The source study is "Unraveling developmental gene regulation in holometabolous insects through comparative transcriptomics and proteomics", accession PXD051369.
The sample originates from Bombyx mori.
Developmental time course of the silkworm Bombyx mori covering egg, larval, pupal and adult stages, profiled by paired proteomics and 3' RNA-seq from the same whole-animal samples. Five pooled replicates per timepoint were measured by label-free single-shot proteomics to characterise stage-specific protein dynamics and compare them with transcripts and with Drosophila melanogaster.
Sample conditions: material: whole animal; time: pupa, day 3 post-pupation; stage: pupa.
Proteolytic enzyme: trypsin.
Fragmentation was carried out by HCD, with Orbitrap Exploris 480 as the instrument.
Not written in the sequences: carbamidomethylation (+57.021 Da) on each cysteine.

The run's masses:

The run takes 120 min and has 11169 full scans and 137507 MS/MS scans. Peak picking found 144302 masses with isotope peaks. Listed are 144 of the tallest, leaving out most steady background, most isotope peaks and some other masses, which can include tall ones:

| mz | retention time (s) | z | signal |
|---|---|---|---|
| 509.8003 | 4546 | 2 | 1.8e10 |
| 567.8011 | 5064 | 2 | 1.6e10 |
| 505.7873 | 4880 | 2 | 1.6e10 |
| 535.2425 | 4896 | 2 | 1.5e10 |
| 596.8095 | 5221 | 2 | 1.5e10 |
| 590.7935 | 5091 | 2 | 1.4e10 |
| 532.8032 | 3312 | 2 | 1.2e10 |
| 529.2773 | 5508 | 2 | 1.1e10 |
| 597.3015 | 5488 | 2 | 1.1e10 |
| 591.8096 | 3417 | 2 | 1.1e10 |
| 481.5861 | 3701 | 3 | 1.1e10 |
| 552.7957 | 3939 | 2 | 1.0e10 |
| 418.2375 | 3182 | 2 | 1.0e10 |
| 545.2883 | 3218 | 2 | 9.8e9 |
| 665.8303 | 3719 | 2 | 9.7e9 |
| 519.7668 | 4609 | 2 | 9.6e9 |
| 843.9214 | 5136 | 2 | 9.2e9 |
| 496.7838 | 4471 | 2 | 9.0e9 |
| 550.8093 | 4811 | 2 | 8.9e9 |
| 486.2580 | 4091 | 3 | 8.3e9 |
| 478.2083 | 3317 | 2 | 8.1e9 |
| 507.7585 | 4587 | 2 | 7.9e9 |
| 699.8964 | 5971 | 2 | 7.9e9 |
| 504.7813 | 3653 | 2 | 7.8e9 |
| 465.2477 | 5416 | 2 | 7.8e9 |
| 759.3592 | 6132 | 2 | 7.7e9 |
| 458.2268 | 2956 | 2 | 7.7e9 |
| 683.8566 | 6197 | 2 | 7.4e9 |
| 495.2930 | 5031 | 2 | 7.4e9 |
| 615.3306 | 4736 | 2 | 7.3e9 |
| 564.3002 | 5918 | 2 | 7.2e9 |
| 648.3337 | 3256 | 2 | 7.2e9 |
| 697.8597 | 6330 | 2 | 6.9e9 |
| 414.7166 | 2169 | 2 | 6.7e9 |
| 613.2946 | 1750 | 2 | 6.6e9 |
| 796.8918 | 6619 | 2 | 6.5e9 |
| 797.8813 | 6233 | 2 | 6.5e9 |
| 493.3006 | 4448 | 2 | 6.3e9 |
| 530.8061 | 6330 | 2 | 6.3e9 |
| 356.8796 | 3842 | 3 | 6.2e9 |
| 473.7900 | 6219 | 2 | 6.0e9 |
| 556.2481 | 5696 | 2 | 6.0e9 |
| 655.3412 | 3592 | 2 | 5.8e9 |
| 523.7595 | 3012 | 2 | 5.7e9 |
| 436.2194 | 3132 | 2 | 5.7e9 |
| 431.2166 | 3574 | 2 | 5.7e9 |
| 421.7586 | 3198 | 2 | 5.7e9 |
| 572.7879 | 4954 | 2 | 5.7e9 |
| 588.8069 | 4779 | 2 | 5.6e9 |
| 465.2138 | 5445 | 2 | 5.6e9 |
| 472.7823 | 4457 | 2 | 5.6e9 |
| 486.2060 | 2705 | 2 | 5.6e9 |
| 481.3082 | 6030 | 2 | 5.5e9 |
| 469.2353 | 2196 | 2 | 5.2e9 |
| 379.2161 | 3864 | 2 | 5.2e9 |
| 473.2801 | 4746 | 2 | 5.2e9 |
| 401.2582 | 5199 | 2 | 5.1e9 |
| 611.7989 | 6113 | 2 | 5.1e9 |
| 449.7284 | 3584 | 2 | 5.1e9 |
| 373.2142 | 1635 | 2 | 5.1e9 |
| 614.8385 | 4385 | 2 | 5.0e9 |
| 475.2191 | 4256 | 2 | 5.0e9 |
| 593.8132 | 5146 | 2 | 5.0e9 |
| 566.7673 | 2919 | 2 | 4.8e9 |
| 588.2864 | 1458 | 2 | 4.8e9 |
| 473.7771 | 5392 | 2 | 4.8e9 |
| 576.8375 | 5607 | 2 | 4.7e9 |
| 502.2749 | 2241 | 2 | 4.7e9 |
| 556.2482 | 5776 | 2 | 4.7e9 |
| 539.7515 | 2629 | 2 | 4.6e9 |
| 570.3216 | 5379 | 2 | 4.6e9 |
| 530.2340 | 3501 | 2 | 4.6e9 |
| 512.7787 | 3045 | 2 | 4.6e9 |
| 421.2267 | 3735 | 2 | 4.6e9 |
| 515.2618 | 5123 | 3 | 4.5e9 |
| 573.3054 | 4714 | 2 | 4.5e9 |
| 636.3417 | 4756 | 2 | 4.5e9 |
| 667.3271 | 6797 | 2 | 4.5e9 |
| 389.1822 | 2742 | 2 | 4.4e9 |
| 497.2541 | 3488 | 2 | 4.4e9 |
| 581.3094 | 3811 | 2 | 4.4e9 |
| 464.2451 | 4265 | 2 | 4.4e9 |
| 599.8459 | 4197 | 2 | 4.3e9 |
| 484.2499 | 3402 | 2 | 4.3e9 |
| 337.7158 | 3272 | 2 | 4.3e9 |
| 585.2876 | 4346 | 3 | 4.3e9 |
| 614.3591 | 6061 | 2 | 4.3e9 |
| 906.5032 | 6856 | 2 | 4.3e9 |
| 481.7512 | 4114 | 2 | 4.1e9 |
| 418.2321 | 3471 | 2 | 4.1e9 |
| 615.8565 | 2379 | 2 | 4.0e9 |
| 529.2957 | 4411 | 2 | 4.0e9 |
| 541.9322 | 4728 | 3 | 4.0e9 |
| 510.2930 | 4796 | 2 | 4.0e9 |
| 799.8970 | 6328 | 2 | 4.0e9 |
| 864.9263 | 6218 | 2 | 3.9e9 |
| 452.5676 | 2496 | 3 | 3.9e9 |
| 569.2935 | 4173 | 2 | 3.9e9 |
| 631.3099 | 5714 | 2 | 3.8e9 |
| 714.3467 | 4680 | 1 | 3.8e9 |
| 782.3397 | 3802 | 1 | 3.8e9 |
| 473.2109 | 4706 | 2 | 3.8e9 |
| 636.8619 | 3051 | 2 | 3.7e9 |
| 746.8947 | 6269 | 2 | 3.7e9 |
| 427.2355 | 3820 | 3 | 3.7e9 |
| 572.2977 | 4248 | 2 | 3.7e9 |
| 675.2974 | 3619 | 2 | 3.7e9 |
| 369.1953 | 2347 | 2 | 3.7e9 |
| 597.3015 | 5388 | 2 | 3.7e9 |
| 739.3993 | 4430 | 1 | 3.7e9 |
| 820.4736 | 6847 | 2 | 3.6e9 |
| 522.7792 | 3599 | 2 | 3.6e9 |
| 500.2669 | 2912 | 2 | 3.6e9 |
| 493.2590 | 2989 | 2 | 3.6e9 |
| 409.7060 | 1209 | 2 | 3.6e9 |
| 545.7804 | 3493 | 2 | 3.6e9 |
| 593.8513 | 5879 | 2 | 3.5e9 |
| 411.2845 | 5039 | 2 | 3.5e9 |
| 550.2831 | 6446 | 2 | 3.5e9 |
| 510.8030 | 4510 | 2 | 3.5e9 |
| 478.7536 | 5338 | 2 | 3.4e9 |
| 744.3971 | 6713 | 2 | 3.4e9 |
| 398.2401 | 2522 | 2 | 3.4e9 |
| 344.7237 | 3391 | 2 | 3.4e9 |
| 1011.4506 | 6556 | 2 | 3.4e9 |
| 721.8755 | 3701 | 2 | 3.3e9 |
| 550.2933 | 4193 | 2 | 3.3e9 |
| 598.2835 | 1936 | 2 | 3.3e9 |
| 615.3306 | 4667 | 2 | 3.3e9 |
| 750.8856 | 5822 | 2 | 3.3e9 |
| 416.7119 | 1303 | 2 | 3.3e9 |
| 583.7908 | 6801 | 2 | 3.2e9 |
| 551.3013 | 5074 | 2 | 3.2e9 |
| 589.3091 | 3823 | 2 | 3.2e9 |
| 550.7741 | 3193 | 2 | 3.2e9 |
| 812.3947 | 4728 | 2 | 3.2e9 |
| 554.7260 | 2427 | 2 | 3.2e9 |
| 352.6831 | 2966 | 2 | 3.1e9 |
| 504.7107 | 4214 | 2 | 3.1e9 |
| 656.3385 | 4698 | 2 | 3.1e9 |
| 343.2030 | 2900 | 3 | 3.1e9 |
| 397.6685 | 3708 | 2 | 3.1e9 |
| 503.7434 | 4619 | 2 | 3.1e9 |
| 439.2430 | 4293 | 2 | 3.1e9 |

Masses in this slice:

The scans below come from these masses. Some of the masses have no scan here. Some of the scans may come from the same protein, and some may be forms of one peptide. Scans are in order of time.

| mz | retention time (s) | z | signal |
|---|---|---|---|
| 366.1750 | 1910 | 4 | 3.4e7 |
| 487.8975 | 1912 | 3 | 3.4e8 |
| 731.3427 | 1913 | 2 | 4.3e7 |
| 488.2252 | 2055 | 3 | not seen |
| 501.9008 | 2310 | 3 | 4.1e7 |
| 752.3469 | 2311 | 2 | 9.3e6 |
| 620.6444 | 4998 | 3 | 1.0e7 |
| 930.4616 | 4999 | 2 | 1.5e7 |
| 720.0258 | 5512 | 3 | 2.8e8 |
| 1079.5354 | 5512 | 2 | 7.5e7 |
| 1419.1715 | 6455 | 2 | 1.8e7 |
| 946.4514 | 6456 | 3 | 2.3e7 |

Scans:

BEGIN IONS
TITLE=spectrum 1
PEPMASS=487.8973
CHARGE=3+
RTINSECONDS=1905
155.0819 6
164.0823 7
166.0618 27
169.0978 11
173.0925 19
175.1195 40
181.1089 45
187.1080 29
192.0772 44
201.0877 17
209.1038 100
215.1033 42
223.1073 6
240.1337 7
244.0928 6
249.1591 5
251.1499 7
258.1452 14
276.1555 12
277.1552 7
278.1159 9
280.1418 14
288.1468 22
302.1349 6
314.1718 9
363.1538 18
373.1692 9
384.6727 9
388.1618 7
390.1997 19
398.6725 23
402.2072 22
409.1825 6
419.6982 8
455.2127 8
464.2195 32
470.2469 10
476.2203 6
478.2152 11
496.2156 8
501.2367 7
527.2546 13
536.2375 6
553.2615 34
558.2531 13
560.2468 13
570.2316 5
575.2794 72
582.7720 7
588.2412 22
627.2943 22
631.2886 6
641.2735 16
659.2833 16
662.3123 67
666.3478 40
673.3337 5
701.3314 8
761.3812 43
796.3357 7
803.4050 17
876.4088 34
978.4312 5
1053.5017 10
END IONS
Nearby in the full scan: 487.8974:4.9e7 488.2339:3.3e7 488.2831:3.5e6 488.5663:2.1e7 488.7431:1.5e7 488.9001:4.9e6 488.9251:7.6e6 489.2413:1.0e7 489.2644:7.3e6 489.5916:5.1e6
Candidate peptides:
* AHAESYHLYNEK: 99%
From: beta-glucosidase (692627, Q86D78)
Annotated peaks: 209.1038: b2+; 181.1089: a2+; 666.3478: y5+; 553.2615: y4+; 464.2195: y11+++; 398.6725: b7++; 627.2943: y10++; 402.2072: y6++; 390.1997: y3+; 803.4050: y6+; 641.2735: b6-H2O+; 659.2833: b6+; 258.1452: y2-H2O+; 280.1418: b3+; 527.2546: y8++; 276.1555: y2+; 1053.5017: y8+; 373.1692: y3-NH3+; 496.2156: b5+; 455.2127: b8++; 388.1618: internal SYH; 796.3357: b7+; 582.7720: y9-H2O++; 409.1825: b4+; 631.2886: a6+; 536.2375: y4-NH3+

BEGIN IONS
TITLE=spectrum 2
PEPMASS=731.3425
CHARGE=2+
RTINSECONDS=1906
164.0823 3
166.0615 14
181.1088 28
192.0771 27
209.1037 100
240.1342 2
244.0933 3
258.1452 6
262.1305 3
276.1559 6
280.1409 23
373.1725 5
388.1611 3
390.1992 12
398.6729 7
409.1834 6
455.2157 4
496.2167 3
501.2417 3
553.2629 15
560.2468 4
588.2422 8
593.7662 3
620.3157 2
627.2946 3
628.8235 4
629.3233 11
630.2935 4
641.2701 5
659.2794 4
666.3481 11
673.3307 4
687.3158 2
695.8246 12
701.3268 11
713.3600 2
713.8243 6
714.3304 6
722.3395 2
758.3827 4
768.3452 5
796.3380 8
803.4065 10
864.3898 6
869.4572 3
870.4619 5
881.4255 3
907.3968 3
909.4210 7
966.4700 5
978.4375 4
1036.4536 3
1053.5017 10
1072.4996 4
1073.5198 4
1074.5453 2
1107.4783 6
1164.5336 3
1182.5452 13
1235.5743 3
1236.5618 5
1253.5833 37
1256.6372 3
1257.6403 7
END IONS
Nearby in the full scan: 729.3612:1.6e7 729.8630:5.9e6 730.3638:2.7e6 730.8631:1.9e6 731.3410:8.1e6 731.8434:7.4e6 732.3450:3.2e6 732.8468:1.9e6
The same neutral mass as scan 1, in a different charge state and at about the same time. The peaks in common include scan 1's b8++, y2+, y3+, y4+, y5+, y6+, y8+ and y10++.
Candidate peptides:
* AHAESYHLYNEK: 99%
From: beta-glucosidase (692627, Q86D78)
Annotated peaks: 209.1037: b2+; 1253.5833: y10+; 181.1088: a2+; 280.1409: b3+; 553.2629: y4+; 1182.5452: y9+; 695.8246: y11++; 390.1992: y3+; 666.3481: y5+; 1053.5017: y8+; 803.4065: y6+; 796.3380: b7+; 398.6729: b7++; 909.4210: b8+; 409.1834: b4+; 258.1452: y2-H2O+; 276.1559: y2+; 1236.5618: y10-NH3+; 768.3452: a7+; 373.1725: y3-NH3+; 641.2701: b6-H2O+; 966.4700: y7+; 659.2794: b6+; 455.2157: b8++; 627.2946: y10++; 262.1305: b3-H2O+; 1164.5336: y9-H2O+; 881.4255: a8+; 496.2167: b5+; 388.1611: internal SYH; 1235.5743: y10-H2O+; 593.7662: b10++; 244.0933: internal NE; 722.3395: prec-H2O++; 687.3158: y11-NH3++

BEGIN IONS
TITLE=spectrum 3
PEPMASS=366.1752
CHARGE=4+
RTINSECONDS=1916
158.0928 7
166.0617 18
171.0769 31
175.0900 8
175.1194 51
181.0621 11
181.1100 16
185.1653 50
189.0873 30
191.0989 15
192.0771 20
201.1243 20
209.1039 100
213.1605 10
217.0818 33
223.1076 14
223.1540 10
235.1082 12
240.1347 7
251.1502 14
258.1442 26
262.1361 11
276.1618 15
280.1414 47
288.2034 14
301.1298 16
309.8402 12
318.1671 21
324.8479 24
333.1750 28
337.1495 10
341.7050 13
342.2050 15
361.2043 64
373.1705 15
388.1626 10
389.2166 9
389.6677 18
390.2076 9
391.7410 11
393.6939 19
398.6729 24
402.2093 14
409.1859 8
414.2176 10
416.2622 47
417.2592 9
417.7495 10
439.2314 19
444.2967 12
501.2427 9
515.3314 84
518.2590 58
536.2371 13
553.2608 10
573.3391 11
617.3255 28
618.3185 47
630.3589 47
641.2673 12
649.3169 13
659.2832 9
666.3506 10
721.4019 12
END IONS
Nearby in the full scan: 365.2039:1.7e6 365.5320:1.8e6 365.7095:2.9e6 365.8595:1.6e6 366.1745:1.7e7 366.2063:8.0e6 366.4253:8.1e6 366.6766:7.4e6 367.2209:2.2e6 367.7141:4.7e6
Same neutral mass as scan 2, in a different charge state and at about the same time. Recurring here: scan 2's b2+, b3+, b4+, b6+, b7++, y2+, y4+ and y5+.
Candidate peptides:
* AHAESYHLYNEK: 99%
From: beta-glucosidase (692627, Q86D78)
Annotated peaks: 209.1039: b2+; 518.2590: y8-H2O++; 280.1414: b3+; 258.1442: y2-H2O+; 398.6729: b7++; 393.6939: y6-NH3++; 389.6677: b7-H2O++; 181.1100: a2+; 373.1705: y3-NH3+; 276.1618: y2+; 402.2093: y6++; 536.2371: y4-NH3+; 649.3169: y5-NH3+; 641.2673: b6-H2O+; 262.1361: b3-H2O+; 414.2176: internal YHL; 553.2608: y4+; 388.1626: internal SYH; 666.3506: y5+; 659.2832: b6+; 409.1859: b4+

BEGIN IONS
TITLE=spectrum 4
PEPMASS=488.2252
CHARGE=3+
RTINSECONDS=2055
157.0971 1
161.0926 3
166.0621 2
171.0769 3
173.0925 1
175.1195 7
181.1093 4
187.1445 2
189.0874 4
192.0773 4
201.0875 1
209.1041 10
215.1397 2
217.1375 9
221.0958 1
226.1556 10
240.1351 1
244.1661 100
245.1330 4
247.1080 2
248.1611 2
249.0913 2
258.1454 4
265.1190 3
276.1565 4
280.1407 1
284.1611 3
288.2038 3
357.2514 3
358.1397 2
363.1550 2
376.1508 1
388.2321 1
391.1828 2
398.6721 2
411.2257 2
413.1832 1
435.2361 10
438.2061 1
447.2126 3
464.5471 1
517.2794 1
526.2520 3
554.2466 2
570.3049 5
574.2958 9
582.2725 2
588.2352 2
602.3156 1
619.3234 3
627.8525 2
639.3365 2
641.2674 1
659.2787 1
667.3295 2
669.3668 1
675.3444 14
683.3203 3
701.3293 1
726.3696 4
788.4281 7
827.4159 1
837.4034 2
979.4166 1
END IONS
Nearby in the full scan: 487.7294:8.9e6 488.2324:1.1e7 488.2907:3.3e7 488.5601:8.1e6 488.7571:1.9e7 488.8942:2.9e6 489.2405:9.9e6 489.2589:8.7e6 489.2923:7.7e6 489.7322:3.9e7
Compared with scan 3, this peptide measures about 0.98 Da heavier. Shared peaks include scan 3's b2+, b3+, b6+, b7++ and y2+. Shifted by that mass: scan 3's y4+ to 554.2466, y5+ to 667.3295.
Candidate peptides:
* AHAESYHLYN(+0.98)EK: 90%
From: beta-glucosidase (692627, Q86D78)
Annotated peaks: 209.1041: b2+; 181.1093: a2+; 258.1454: y2-H2O+; 276.1565: y2+; 398.6721: b7++; 391.1828: y3+; 554.2466: y4+; 667.3295: y5+; 659.2787: b6+; 641.2674: b6-H2O+; 464.5471: y11+++; 280.1407: b3+

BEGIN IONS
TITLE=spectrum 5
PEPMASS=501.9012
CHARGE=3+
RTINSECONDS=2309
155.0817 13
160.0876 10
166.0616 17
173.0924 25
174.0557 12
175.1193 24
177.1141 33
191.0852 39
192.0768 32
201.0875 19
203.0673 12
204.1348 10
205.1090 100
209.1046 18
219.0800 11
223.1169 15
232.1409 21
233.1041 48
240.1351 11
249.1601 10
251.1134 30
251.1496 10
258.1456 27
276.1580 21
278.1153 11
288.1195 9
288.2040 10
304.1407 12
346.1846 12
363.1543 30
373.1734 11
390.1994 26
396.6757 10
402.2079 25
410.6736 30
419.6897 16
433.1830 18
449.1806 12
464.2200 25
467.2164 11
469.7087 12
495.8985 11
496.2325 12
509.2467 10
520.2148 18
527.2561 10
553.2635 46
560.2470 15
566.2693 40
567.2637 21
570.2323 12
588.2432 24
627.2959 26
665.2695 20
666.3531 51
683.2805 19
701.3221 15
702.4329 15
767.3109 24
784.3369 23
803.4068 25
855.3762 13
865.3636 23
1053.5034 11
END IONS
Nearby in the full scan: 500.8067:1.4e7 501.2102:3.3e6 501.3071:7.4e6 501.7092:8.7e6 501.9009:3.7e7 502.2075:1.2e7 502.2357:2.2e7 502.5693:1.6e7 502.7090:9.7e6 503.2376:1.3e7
Against scan 3, the neutral mass is about 42.01 Da heavier. Shared peaks include that scan's y2+, y4+, y5+ and y6++. Moved by the same mass: that scan's b2+ to 251.1134.
Candidate peptides:
* (+42.01)-AHAESYHLYNEK: 70%
* none of these: 30%
From: beta-glucosidase (692627, Q86D78), if the peptide is right
Annotated peaks: 666.3531: y5+; 233.1041: b2-H2O+; 553.2635: y4+; 251.1134: b2+; 410.6736: b7-H2O++; 258.1456: y2-H2O+; 390.1994: y3+; 627.2959: y10++; 464.2200: y11+++; 402.2079: y6++; 803.4068: y6+; 276.1580: y2+; 683.2805: b6-H2O+; 433.1830: b4-H2O+; 520.2148: b5-H2O+; 223.1169: a2+; 304.1407: b3-H2O+; 496.2325: prec-H2O+++ M+1; 1053.5034: y8+; 373.1734: y3-NH3+; 495.8985: prec-H2O+++; 467.2164: b8-H2O++; 527.2561: y8++; 288.1195: internal AES

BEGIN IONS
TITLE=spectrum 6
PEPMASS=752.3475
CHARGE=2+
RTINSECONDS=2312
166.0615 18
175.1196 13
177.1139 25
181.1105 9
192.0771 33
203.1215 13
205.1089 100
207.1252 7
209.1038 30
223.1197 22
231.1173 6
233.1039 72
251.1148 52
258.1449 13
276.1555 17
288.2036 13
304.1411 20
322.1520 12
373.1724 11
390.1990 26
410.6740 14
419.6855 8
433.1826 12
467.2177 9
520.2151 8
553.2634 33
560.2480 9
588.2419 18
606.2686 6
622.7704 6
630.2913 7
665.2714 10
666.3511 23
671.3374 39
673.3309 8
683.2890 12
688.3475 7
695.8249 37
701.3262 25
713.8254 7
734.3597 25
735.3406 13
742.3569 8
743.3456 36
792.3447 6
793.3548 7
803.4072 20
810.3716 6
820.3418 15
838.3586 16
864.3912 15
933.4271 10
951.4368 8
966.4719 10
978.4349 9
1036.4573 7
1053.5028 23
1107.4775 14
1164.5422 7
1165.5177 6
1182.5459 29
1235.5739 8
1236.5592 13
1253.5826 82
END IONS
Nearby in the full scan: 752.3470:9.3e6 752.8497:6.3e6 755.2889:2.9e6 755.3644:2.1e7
Relative to scan 3, this peptide measures about 42.01 Da heavier. Shared peaks include scan 3's y2+, y4+ and y5+. Shifted by that mass: scan 3's b2+ to 251.1148, b3+ to 322.1520.
Candidate peptides:
* (+42.01)-AHAESYHLYNEK: 80%
* none of these: 20%
From: beta-glucosidase (692627, Q86D78), if the peptide is right
Annotated peaks: 1253.5826: y10+; 233.1039: b2-H2O+; 251.1148: b2+; 695.8249: y11++; 743.3456: prec-H2O++; 553.2634: y4+; 209.1038: internal HA; 1182.5459: y9+; 390.1990: y3+; 666.3511: y5+; 1053.5028: y8+; 223.1197: a2+; 304.1411: b3-H2O+; 803.4072: y6+; 276.1555: y2+; 838.3586: b7+; 820.3418: b7-H2O+; 410.6740: b7-H2O++; 1236.5592: y10-NH3+; 258.1449: y2-H2O+; 433.1826: b4-H2O+; 322.1520: b3+; 373.1724: y3-NH3+; 966.4719: y7+; 933.4271: b8-H2O+; 181.1105: internal HA-CO; 467.2177: b8-H2O++; 520.2151: b5-H2O+; 1235.5739: y10-H2O+; 951.4368: b8+; 1164.5422: y9-H2O+; 1165.5177: y9-NH3+

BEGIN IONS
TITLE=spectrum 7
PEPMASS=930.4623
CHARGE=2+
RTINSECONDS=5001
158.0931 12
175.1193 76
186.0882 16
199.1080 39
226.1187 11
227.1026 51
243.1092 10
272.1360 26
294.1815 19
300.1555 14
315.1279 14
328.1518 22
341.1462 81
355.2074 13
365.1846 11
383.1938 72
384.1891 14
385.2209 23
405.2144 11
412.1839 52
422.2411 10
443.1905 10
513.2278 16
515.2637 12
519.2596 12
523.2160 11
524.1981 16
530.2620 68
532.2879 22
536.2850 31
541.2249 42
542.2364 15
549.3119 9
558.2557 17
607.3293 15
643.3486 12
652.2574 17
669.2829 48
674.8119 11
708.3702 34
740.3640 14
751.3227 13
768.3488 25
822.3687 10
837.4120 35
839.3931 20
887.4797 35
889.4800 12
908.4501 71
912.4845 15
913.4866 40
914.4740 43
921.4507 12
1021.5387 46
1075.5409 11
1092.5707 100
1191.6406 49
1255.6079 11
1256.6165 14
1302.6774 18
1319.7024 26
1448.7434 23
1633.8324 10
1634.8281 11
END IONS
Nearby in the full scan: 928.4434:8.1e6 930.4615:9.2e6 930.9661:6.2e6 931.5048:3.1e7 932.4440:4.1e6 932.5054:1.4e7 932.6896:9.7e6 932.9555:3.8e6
Candidate peptides:
* PENAEQVALAETANQFK: 99%
From: beta-glucosidase (692627, Q86D78)
Annotated peaks: 1092.5707: y10+; 341.1462: b3+; 908.4501: y8+; 412.1839: b4+; 227.1026: b2+; 1191.6406: y11+; 669.2829: b6+; 1021.5387: y9+; 541.2249: b5+; 199.1080: a2+; 837.4120: y7+; 708.3702: y6+; 536.2850: y4+; 1319.7024: y12+; 768.3488: b7+; 1448.7434: y13+; 839.3931: b8+; 294.1815: y2+; 1302.6774: y12-NH3+; 652.2574: b6-NH3+; 186.0882: internal NA; 524.1981: b5-NH3+; 384.1891: a4+; 740.3640: a7+; 751.3227: b7-NH3+; 158.0931: internal NA-CO; 921.4507: prec-H2O++; 519.2596: y4-NH3+; 1075.5409: y10-NH3+; 1634.8281: y15+ M+1; 523.2160: b5-H2O+; 405.2144: y3-NH3+; 443.1905: internal NAEQ; 1633.8324: y15+; 422.2411: y3+; 822.3687: b8-NH3+; 243.1092: internal NQ

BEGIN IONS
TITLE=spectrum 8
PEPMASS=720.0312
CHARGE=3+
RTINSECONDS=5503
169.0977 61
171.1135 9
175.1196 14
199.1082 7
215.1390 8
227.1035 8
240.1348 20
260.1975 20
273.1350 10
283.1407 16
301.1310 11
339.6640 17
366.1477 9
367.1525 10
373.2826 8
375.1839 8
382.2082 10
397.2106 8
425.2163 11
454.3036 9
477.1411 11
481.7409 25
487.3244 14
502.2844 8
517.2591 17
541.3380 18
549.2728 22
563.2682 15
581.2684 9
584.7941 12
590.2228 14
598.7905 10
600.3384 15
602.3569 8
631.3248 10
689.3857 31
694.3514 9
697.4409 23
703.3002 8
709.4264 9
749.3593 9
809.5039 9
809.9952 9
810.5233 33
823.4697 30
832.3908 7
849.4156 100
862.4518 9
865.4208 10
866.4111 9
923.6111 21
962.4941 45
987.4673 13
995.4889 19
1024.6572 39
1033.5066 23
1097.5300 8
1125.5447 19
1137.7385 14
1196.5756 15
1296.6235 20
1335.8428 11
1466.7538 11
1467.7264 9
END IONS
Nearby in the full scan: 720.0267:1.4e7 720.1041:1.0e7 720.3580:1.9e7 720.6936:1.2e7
Candidate peptides:
* APALDSHGIGNYLCSDNLLK: 90%
From: beta-glucosidase (692627, Q86D78)
Annotated peaks: 849.4156: y7+; 169.0977: b2+; 962.4941: y8+; 689.3857: y6+; 1033.5066: b11+; 240.1348: b3+; 260.1975: y2+; 1296.6235: y11+; 995.4889: y18++; 517.2591: b11++; 1196.5756: b12+; 487.3244: y4+; 425.2163: y7++; 1466.7538: y13+; 477.1411: internal CSDN; 598.7905: b12++; 171.1135: internal GI; 749.3593: b8+; 862.4518: b9+; 375.1839: b8++; 602.3569: y5+; 397.2106: internal PALD; 373.2826: y3+; 832.3908: y7-NH3+
Probably co-isolated: KIEGLPANPTLTLISRPPIK/3 at m/z 720.10, with 454.3036: y4+; 541.3380: b5+; 697.4409: y6+; 709.4264: b7+; 810.5233: y7+; 823.4697: b8+; 923.6111: y8+; 1024.6572: y9+; 1137.7385: y10+; 1335.8428: y12+

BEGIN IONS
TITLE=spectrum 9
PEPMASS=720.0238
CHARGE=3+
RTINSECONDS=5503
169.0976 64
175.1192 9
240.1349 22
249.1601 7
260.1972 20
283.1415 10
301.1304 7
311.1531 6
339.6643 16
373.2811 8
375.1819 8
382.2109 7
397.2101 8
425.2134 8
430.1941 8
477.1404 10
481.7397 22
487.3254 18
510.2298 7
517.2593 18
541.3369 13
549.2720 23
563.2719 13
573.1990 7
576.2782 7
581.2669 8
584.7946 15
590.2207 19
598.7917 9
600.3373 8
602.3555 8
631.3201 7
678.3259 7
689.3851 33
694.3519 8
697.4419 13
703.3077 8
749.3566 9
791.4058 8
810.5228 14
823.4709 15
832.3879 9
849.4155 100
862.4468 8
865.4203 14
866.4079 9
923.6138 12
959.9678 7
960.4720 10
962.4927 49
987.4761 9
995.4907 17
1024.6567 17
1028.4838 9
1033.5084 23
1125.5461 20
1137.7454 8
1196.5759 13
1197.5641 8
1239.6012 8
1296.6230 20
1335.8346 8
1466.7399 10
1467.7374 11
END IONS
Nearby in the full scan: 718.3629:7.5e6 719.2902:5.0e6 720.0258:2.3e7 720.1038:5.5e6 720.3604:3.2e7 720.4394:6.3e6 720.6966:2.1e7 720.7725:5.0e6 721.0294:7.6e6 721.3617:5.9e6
Same precursor as scan 8 and at about the same time. Recurring here: that scan's y5+, y6+, y7+, y7++, y8+, y11+, y13+ and y18++.
Candidate peptides:
* APALDSHGIGNYLCSDNLLK: 99%
From: beta-glucosidase (692627, Q86D78)
Annotated peaks: 849.4155: y7+; 169.0976: b2+; 962.4927: y8+; 689.3851: y6+; 1033.5084: b11+; 240.1349: b3+; 1296.6230: y11+; 260.1972: y2+; 1125.5461: y9+; 517.2593: b11++; 487.3254: y4+; 995.4907: y18++; 1196.5759: b12+; 1467.7374: y13+ M+1; 1466.7399: y13+; 477.1404: internal CSDN; 960.4720: y17++ M+1; 832.3879: y7-NH3+; 749.3566: b8+; 598.7917: b12++; 862.4468: b9+; 375.1819: b8++; 397.2101: internal PALD; 425.2134: y7++; 430.1941: internal SDNL; 602.3555: y5+; 373.2811: y3+; 1239.6012: y10+; 959.9678: y17++
Probably co-isolated: KIEGLPANPTLTLISRPPIK/3 at m/z 720.10, with 541.3369: b5+; 697.4419: y6+; 810.5228: y7+; 823.4709: b8+; 1024.6567: y9+; 1137.7454: y10+; 1335.8346: y12+

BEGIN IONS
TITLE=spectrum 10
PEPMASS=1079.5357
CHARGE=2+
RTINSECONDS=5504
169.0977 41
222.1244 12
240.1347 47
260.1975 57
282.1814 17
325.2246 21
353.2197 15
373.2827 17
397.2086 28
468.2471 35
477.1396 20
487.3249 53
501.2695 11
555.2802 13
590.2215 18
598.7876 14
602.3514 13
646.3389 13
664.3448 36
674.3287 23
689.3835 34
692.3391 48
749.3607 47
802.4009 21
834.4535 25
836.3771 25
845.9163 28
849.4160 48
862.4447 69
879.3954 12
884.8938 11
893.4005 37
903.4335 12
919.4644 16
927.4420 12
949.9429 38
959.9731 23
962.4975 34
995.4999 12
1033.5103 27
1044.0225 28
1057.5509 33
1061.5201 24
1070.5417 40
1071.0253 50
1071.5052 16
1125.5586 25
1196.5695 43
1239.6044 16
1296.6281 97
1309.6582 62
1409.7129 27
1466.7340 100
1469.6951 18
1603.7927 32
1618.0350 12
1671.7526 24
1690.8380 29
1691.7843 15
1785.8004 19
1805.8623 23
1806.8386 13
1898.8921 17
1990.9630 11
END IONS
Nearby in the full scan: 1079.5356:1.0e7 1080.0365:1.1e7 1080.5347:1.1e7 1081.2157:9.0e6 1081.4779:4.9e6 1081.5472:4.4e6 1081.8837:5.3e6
Same neutral mass as scan 9, in a different charge state and at about the same time. Recurring here: that scan's y7+, y8+, y9+, y10+, y11+, y13+, y17++ and y18++.
Candidate peptides:
* APALDSHGIGNYLCSDNLLK: 99%
From: beta-glucosidase (692627, Q86D78)
Annotated peaks: 1466.7340: y13+; 1296.6281: y11+; 862.4447: b9+; 1309.6582: b13+; 260.1975: y2+; 487.3249: y4+; 1071.0253: prec-NH3++; 849.4160: y7+; 692.3391: b7+; 240.1347: b3+; 749.3607: b8+; 1196.5695: b12+; 169.0977: b2+; 1070.5417: prec-H2O++; 949.9429: b18++; 893.4005: b17++; 664.3448: a7+; 468.2471: b5+; 962.4975: y8+; 689.3835: y6+; 1603.7927: y14+; 1690.8380: y15+; 397.2086: internal PALD; 845.9163: y15++; 1044.0225: y19++; 1409.7129: y12+; 1033.5103: b11+; 834.4535: a9+; 836.3771: b16++; 1125.5586: y9+; 1671.7526: b16+; 1805.8623: y16+; 959.9731: y17++; 674.3287: b7-H2O+; 802.4009: y14++; 325.2246: a4+; 477.1396: internal CSDN; 1785.8004: b17+; 1469.6951: b14+; 282.1814: internal PAL; 373.2827: y3+; 1898.8921: b18+; 1239.6044: y10+; 919.4644: b10+; 353.2197: b4+; 598.7876: b12++; 555.2802: b6+; 602.3514: y5+; 995.4999: y18++; 903.4335: y16++; 222.1244: b3-H2O+; 884.8938: b17-NH3++

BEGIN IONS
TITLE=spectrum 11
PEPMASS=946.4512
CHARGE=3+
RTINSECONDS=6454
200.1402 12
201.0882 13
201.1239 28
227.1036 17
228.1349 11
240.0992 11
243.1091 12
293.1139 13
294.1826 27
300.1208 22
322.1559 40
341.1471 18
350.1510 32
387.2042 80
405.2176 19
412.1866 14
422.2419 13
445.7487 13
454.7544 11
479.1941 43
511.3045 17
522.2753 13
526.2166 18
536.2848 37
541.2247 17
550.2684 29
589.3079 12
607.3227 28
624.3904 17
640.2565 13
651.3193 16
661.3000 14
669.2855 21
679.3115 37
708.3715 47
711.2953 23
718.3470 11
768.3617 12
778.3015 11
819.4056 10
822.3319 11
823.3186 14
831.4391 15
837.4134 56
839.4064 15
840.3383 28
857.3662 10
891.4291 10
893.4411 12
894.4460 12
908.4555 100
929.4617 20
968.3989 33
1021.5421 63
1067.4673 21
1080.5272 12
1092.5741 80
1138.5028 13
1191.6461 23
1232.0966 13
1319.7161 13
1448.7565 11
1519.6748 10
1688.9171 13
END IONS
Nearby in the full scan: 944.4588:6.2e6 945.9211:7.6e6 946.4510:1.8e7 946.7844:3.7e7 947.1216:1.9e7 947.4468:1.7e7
Compared with scan 7, the neutral mass is about 977.42 Da heavier. The peaks in common include scan 7's y4+, y6+, y7+, y8+, y9+, y10+, y11+ and y13+.
Candidate peptides:
* SIWYEPSDPENAEQVALAETANQFK: 99%
From: beta-glucosidase (692627, Q86D78)
Annotated peaks: 908.4555: y8+; 387.2042: b3+; 1092.5741: y10+; 1021.5421: y9+; 837.4134: y7+; 708.3715: y6+; 479.1941: internal WYE; 322.1559: internal WY-CO; 536.2848: y4+; 679.3115: b5+; 350.1510: internal WY; 550.2684: b4+; 607.3227: y5+; 201.1239: b2+; 294.1826: y2+; 1191.6461: y11+; 300.1208: internal PSD; 669.2855: internal PENAEQ; 405.2176: y3-NH3+; 341.1471: internal PEN; 526.2166: internal PSDPE; 541.2247: internal PENAE; 227.1036: internal EP; 651.3193: a5+; 661.3000: b5-H2O+; 412.1866: internal PENA; 422.2419: y3+; 293.1139: internal YE; 201.0882: internal AE; 640.2565: internal PSDPEN; 522.2753: a4+; 200.1402: internal QV-CO; 243.1091: internal NQ; 1448.7565: y13+; 228.1349: internal QV; 819.4056: y7-H2O+; 891.4291: y8-NH3+

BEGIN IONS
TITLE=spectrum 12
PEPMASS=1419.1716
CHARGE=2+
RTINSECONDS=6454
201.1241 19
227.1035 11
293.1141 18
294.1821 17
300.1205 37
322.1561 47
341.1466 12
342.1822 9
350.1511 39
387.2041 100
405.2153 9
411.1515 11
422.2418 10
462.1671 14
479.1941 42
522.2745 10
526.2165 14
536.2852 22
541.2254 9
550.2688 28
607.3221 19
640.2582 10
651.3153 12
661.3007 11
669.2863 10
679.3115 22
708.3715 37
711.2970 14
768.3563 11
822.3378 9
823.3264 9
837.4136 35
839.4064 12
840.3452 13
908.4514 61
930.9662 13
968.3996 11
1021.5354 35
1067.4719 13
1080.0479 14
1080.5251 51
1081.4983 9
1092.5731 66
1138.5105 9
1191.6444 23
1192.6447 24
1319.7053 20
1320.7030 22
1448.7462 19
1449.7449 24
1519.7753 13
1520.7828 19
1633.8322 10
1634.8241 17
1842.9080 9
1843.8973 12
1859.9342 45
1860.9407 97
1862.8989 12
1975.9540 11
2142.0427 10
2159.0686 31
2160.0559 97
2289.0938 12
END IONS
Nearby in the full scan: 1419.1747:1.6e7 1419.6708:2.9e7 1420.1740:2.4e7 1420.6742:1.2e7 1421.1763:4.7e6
Same neutral mass as scan 11, at another charge and at about the same time. The peaks in common include scan 11's y5+, y6+, y7+, y8+, y9+, y10+, y11+ and y13+.
Candidate peptides:
* SIWYEPSDPENAEQVALAETANQFK: 99%
From: beta-glucosidase (692627, Q86D78)
Annotated peaks: 387.2041: b3+; 1860.9407: y17+ M+1; 1092.5731: y10+; 908.4514: y8+; 322.1561: internal WY-CO; 1859.9342: y17+; 479.1941: internal WYE; 350.1511: internal WY; 300.1205: internal PSD; 708.3715: y6+; 837.4136: y7+; 1021.5354: y9+; 550.2688: b4+; 1449.7449: y13+ M+1; 1192.6447: y11+ M+1; 1191.6444: y11+; 1320.7030: y12+ M+1; 536.2852: y4+; 679.3115: b5+; 1319.7053: y12+; 201.1241: b2+; 1448.7462: y13+; 607.3221: y5+; 1520.7828: y14+ M+1; 293.1141: internal YE; 1634.8241: y15+ M+1; 294.1821: y2+; 526.2165: internal PSDPE; 1519.7753: y14+; 341.1466: internal PEN; 651.3153: a5+; 1843.8973: y17-NH3+ M+1; 661.3007: b5-H2O+; 227.1035: internal EP; 522.2745: a4+; 1633.8322: y15+; 640.2582: internal PSDPEN; 669.2863: internal PENAEQ; 422.2418: y3+; 541.2254: internal PENAE; 1842.9080: y17-NH3+; 405.2153: y3-NH3+

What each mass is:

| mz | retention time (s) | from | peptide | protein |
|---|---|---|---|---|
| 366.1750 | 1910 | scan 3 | AHAESYHLYNEK | beta-glucosidase (Q86D78) |
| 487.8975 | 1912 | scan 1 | AHAESYHLYNEK | beta-glucosidase (Q86D78) |
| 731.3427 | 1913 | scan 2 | AHAESYHLYNEK | beta-glucosidase (Q86D78) |
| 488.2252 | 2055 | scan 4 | AHAESYHLYN(+0.98)EK | beta-glucosidase (Q86D78) |
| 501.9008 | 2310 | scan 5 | (+42.01)-AHAESYHLYNEK (uncertain) | beta-glucosidase (Q86D78), if the peptide is right |
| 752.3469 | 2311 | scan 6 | (+42.01)-AHAESYHLYNEK (uncertain) | beta-glucosidase (Q86D78), if the peptide is right |
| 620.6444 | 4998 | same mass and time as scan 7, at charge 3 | PENAEQVALAETANQFK | beta-glucosidase (Q86D78) |
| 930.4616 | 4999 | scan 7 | PENAEQVALAETANQFK | beta-glucosidase (Q86D78) |
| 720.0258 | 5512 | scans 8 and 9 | APALDSHGIGNYLCSDNLLK | beta-glucosidase (Q86D78) |
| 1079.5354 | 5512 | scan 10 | APALDSHGIGNYLCSDNLLK | beta-glucosidase (Q86D78) |
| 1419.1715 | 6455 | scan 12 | SIWYEPSDPENAEQVALAETANQFK | beta-glucosidase (Q86D78) |
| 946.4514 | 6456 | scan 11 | SIWYEPSDPENAEQVALAETANQFK | beta-glucosidase (Q86D78) |

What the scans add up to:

- Scans 1, 2, 3, 4, 7, 8, 9, 10, 11 and 12: 4 peptides of beta-glucosidase (692627, Q86D78). These scans cover residues 200-231 and 246-270 of its 491 residues. Scans 5 and 6 may belong here too.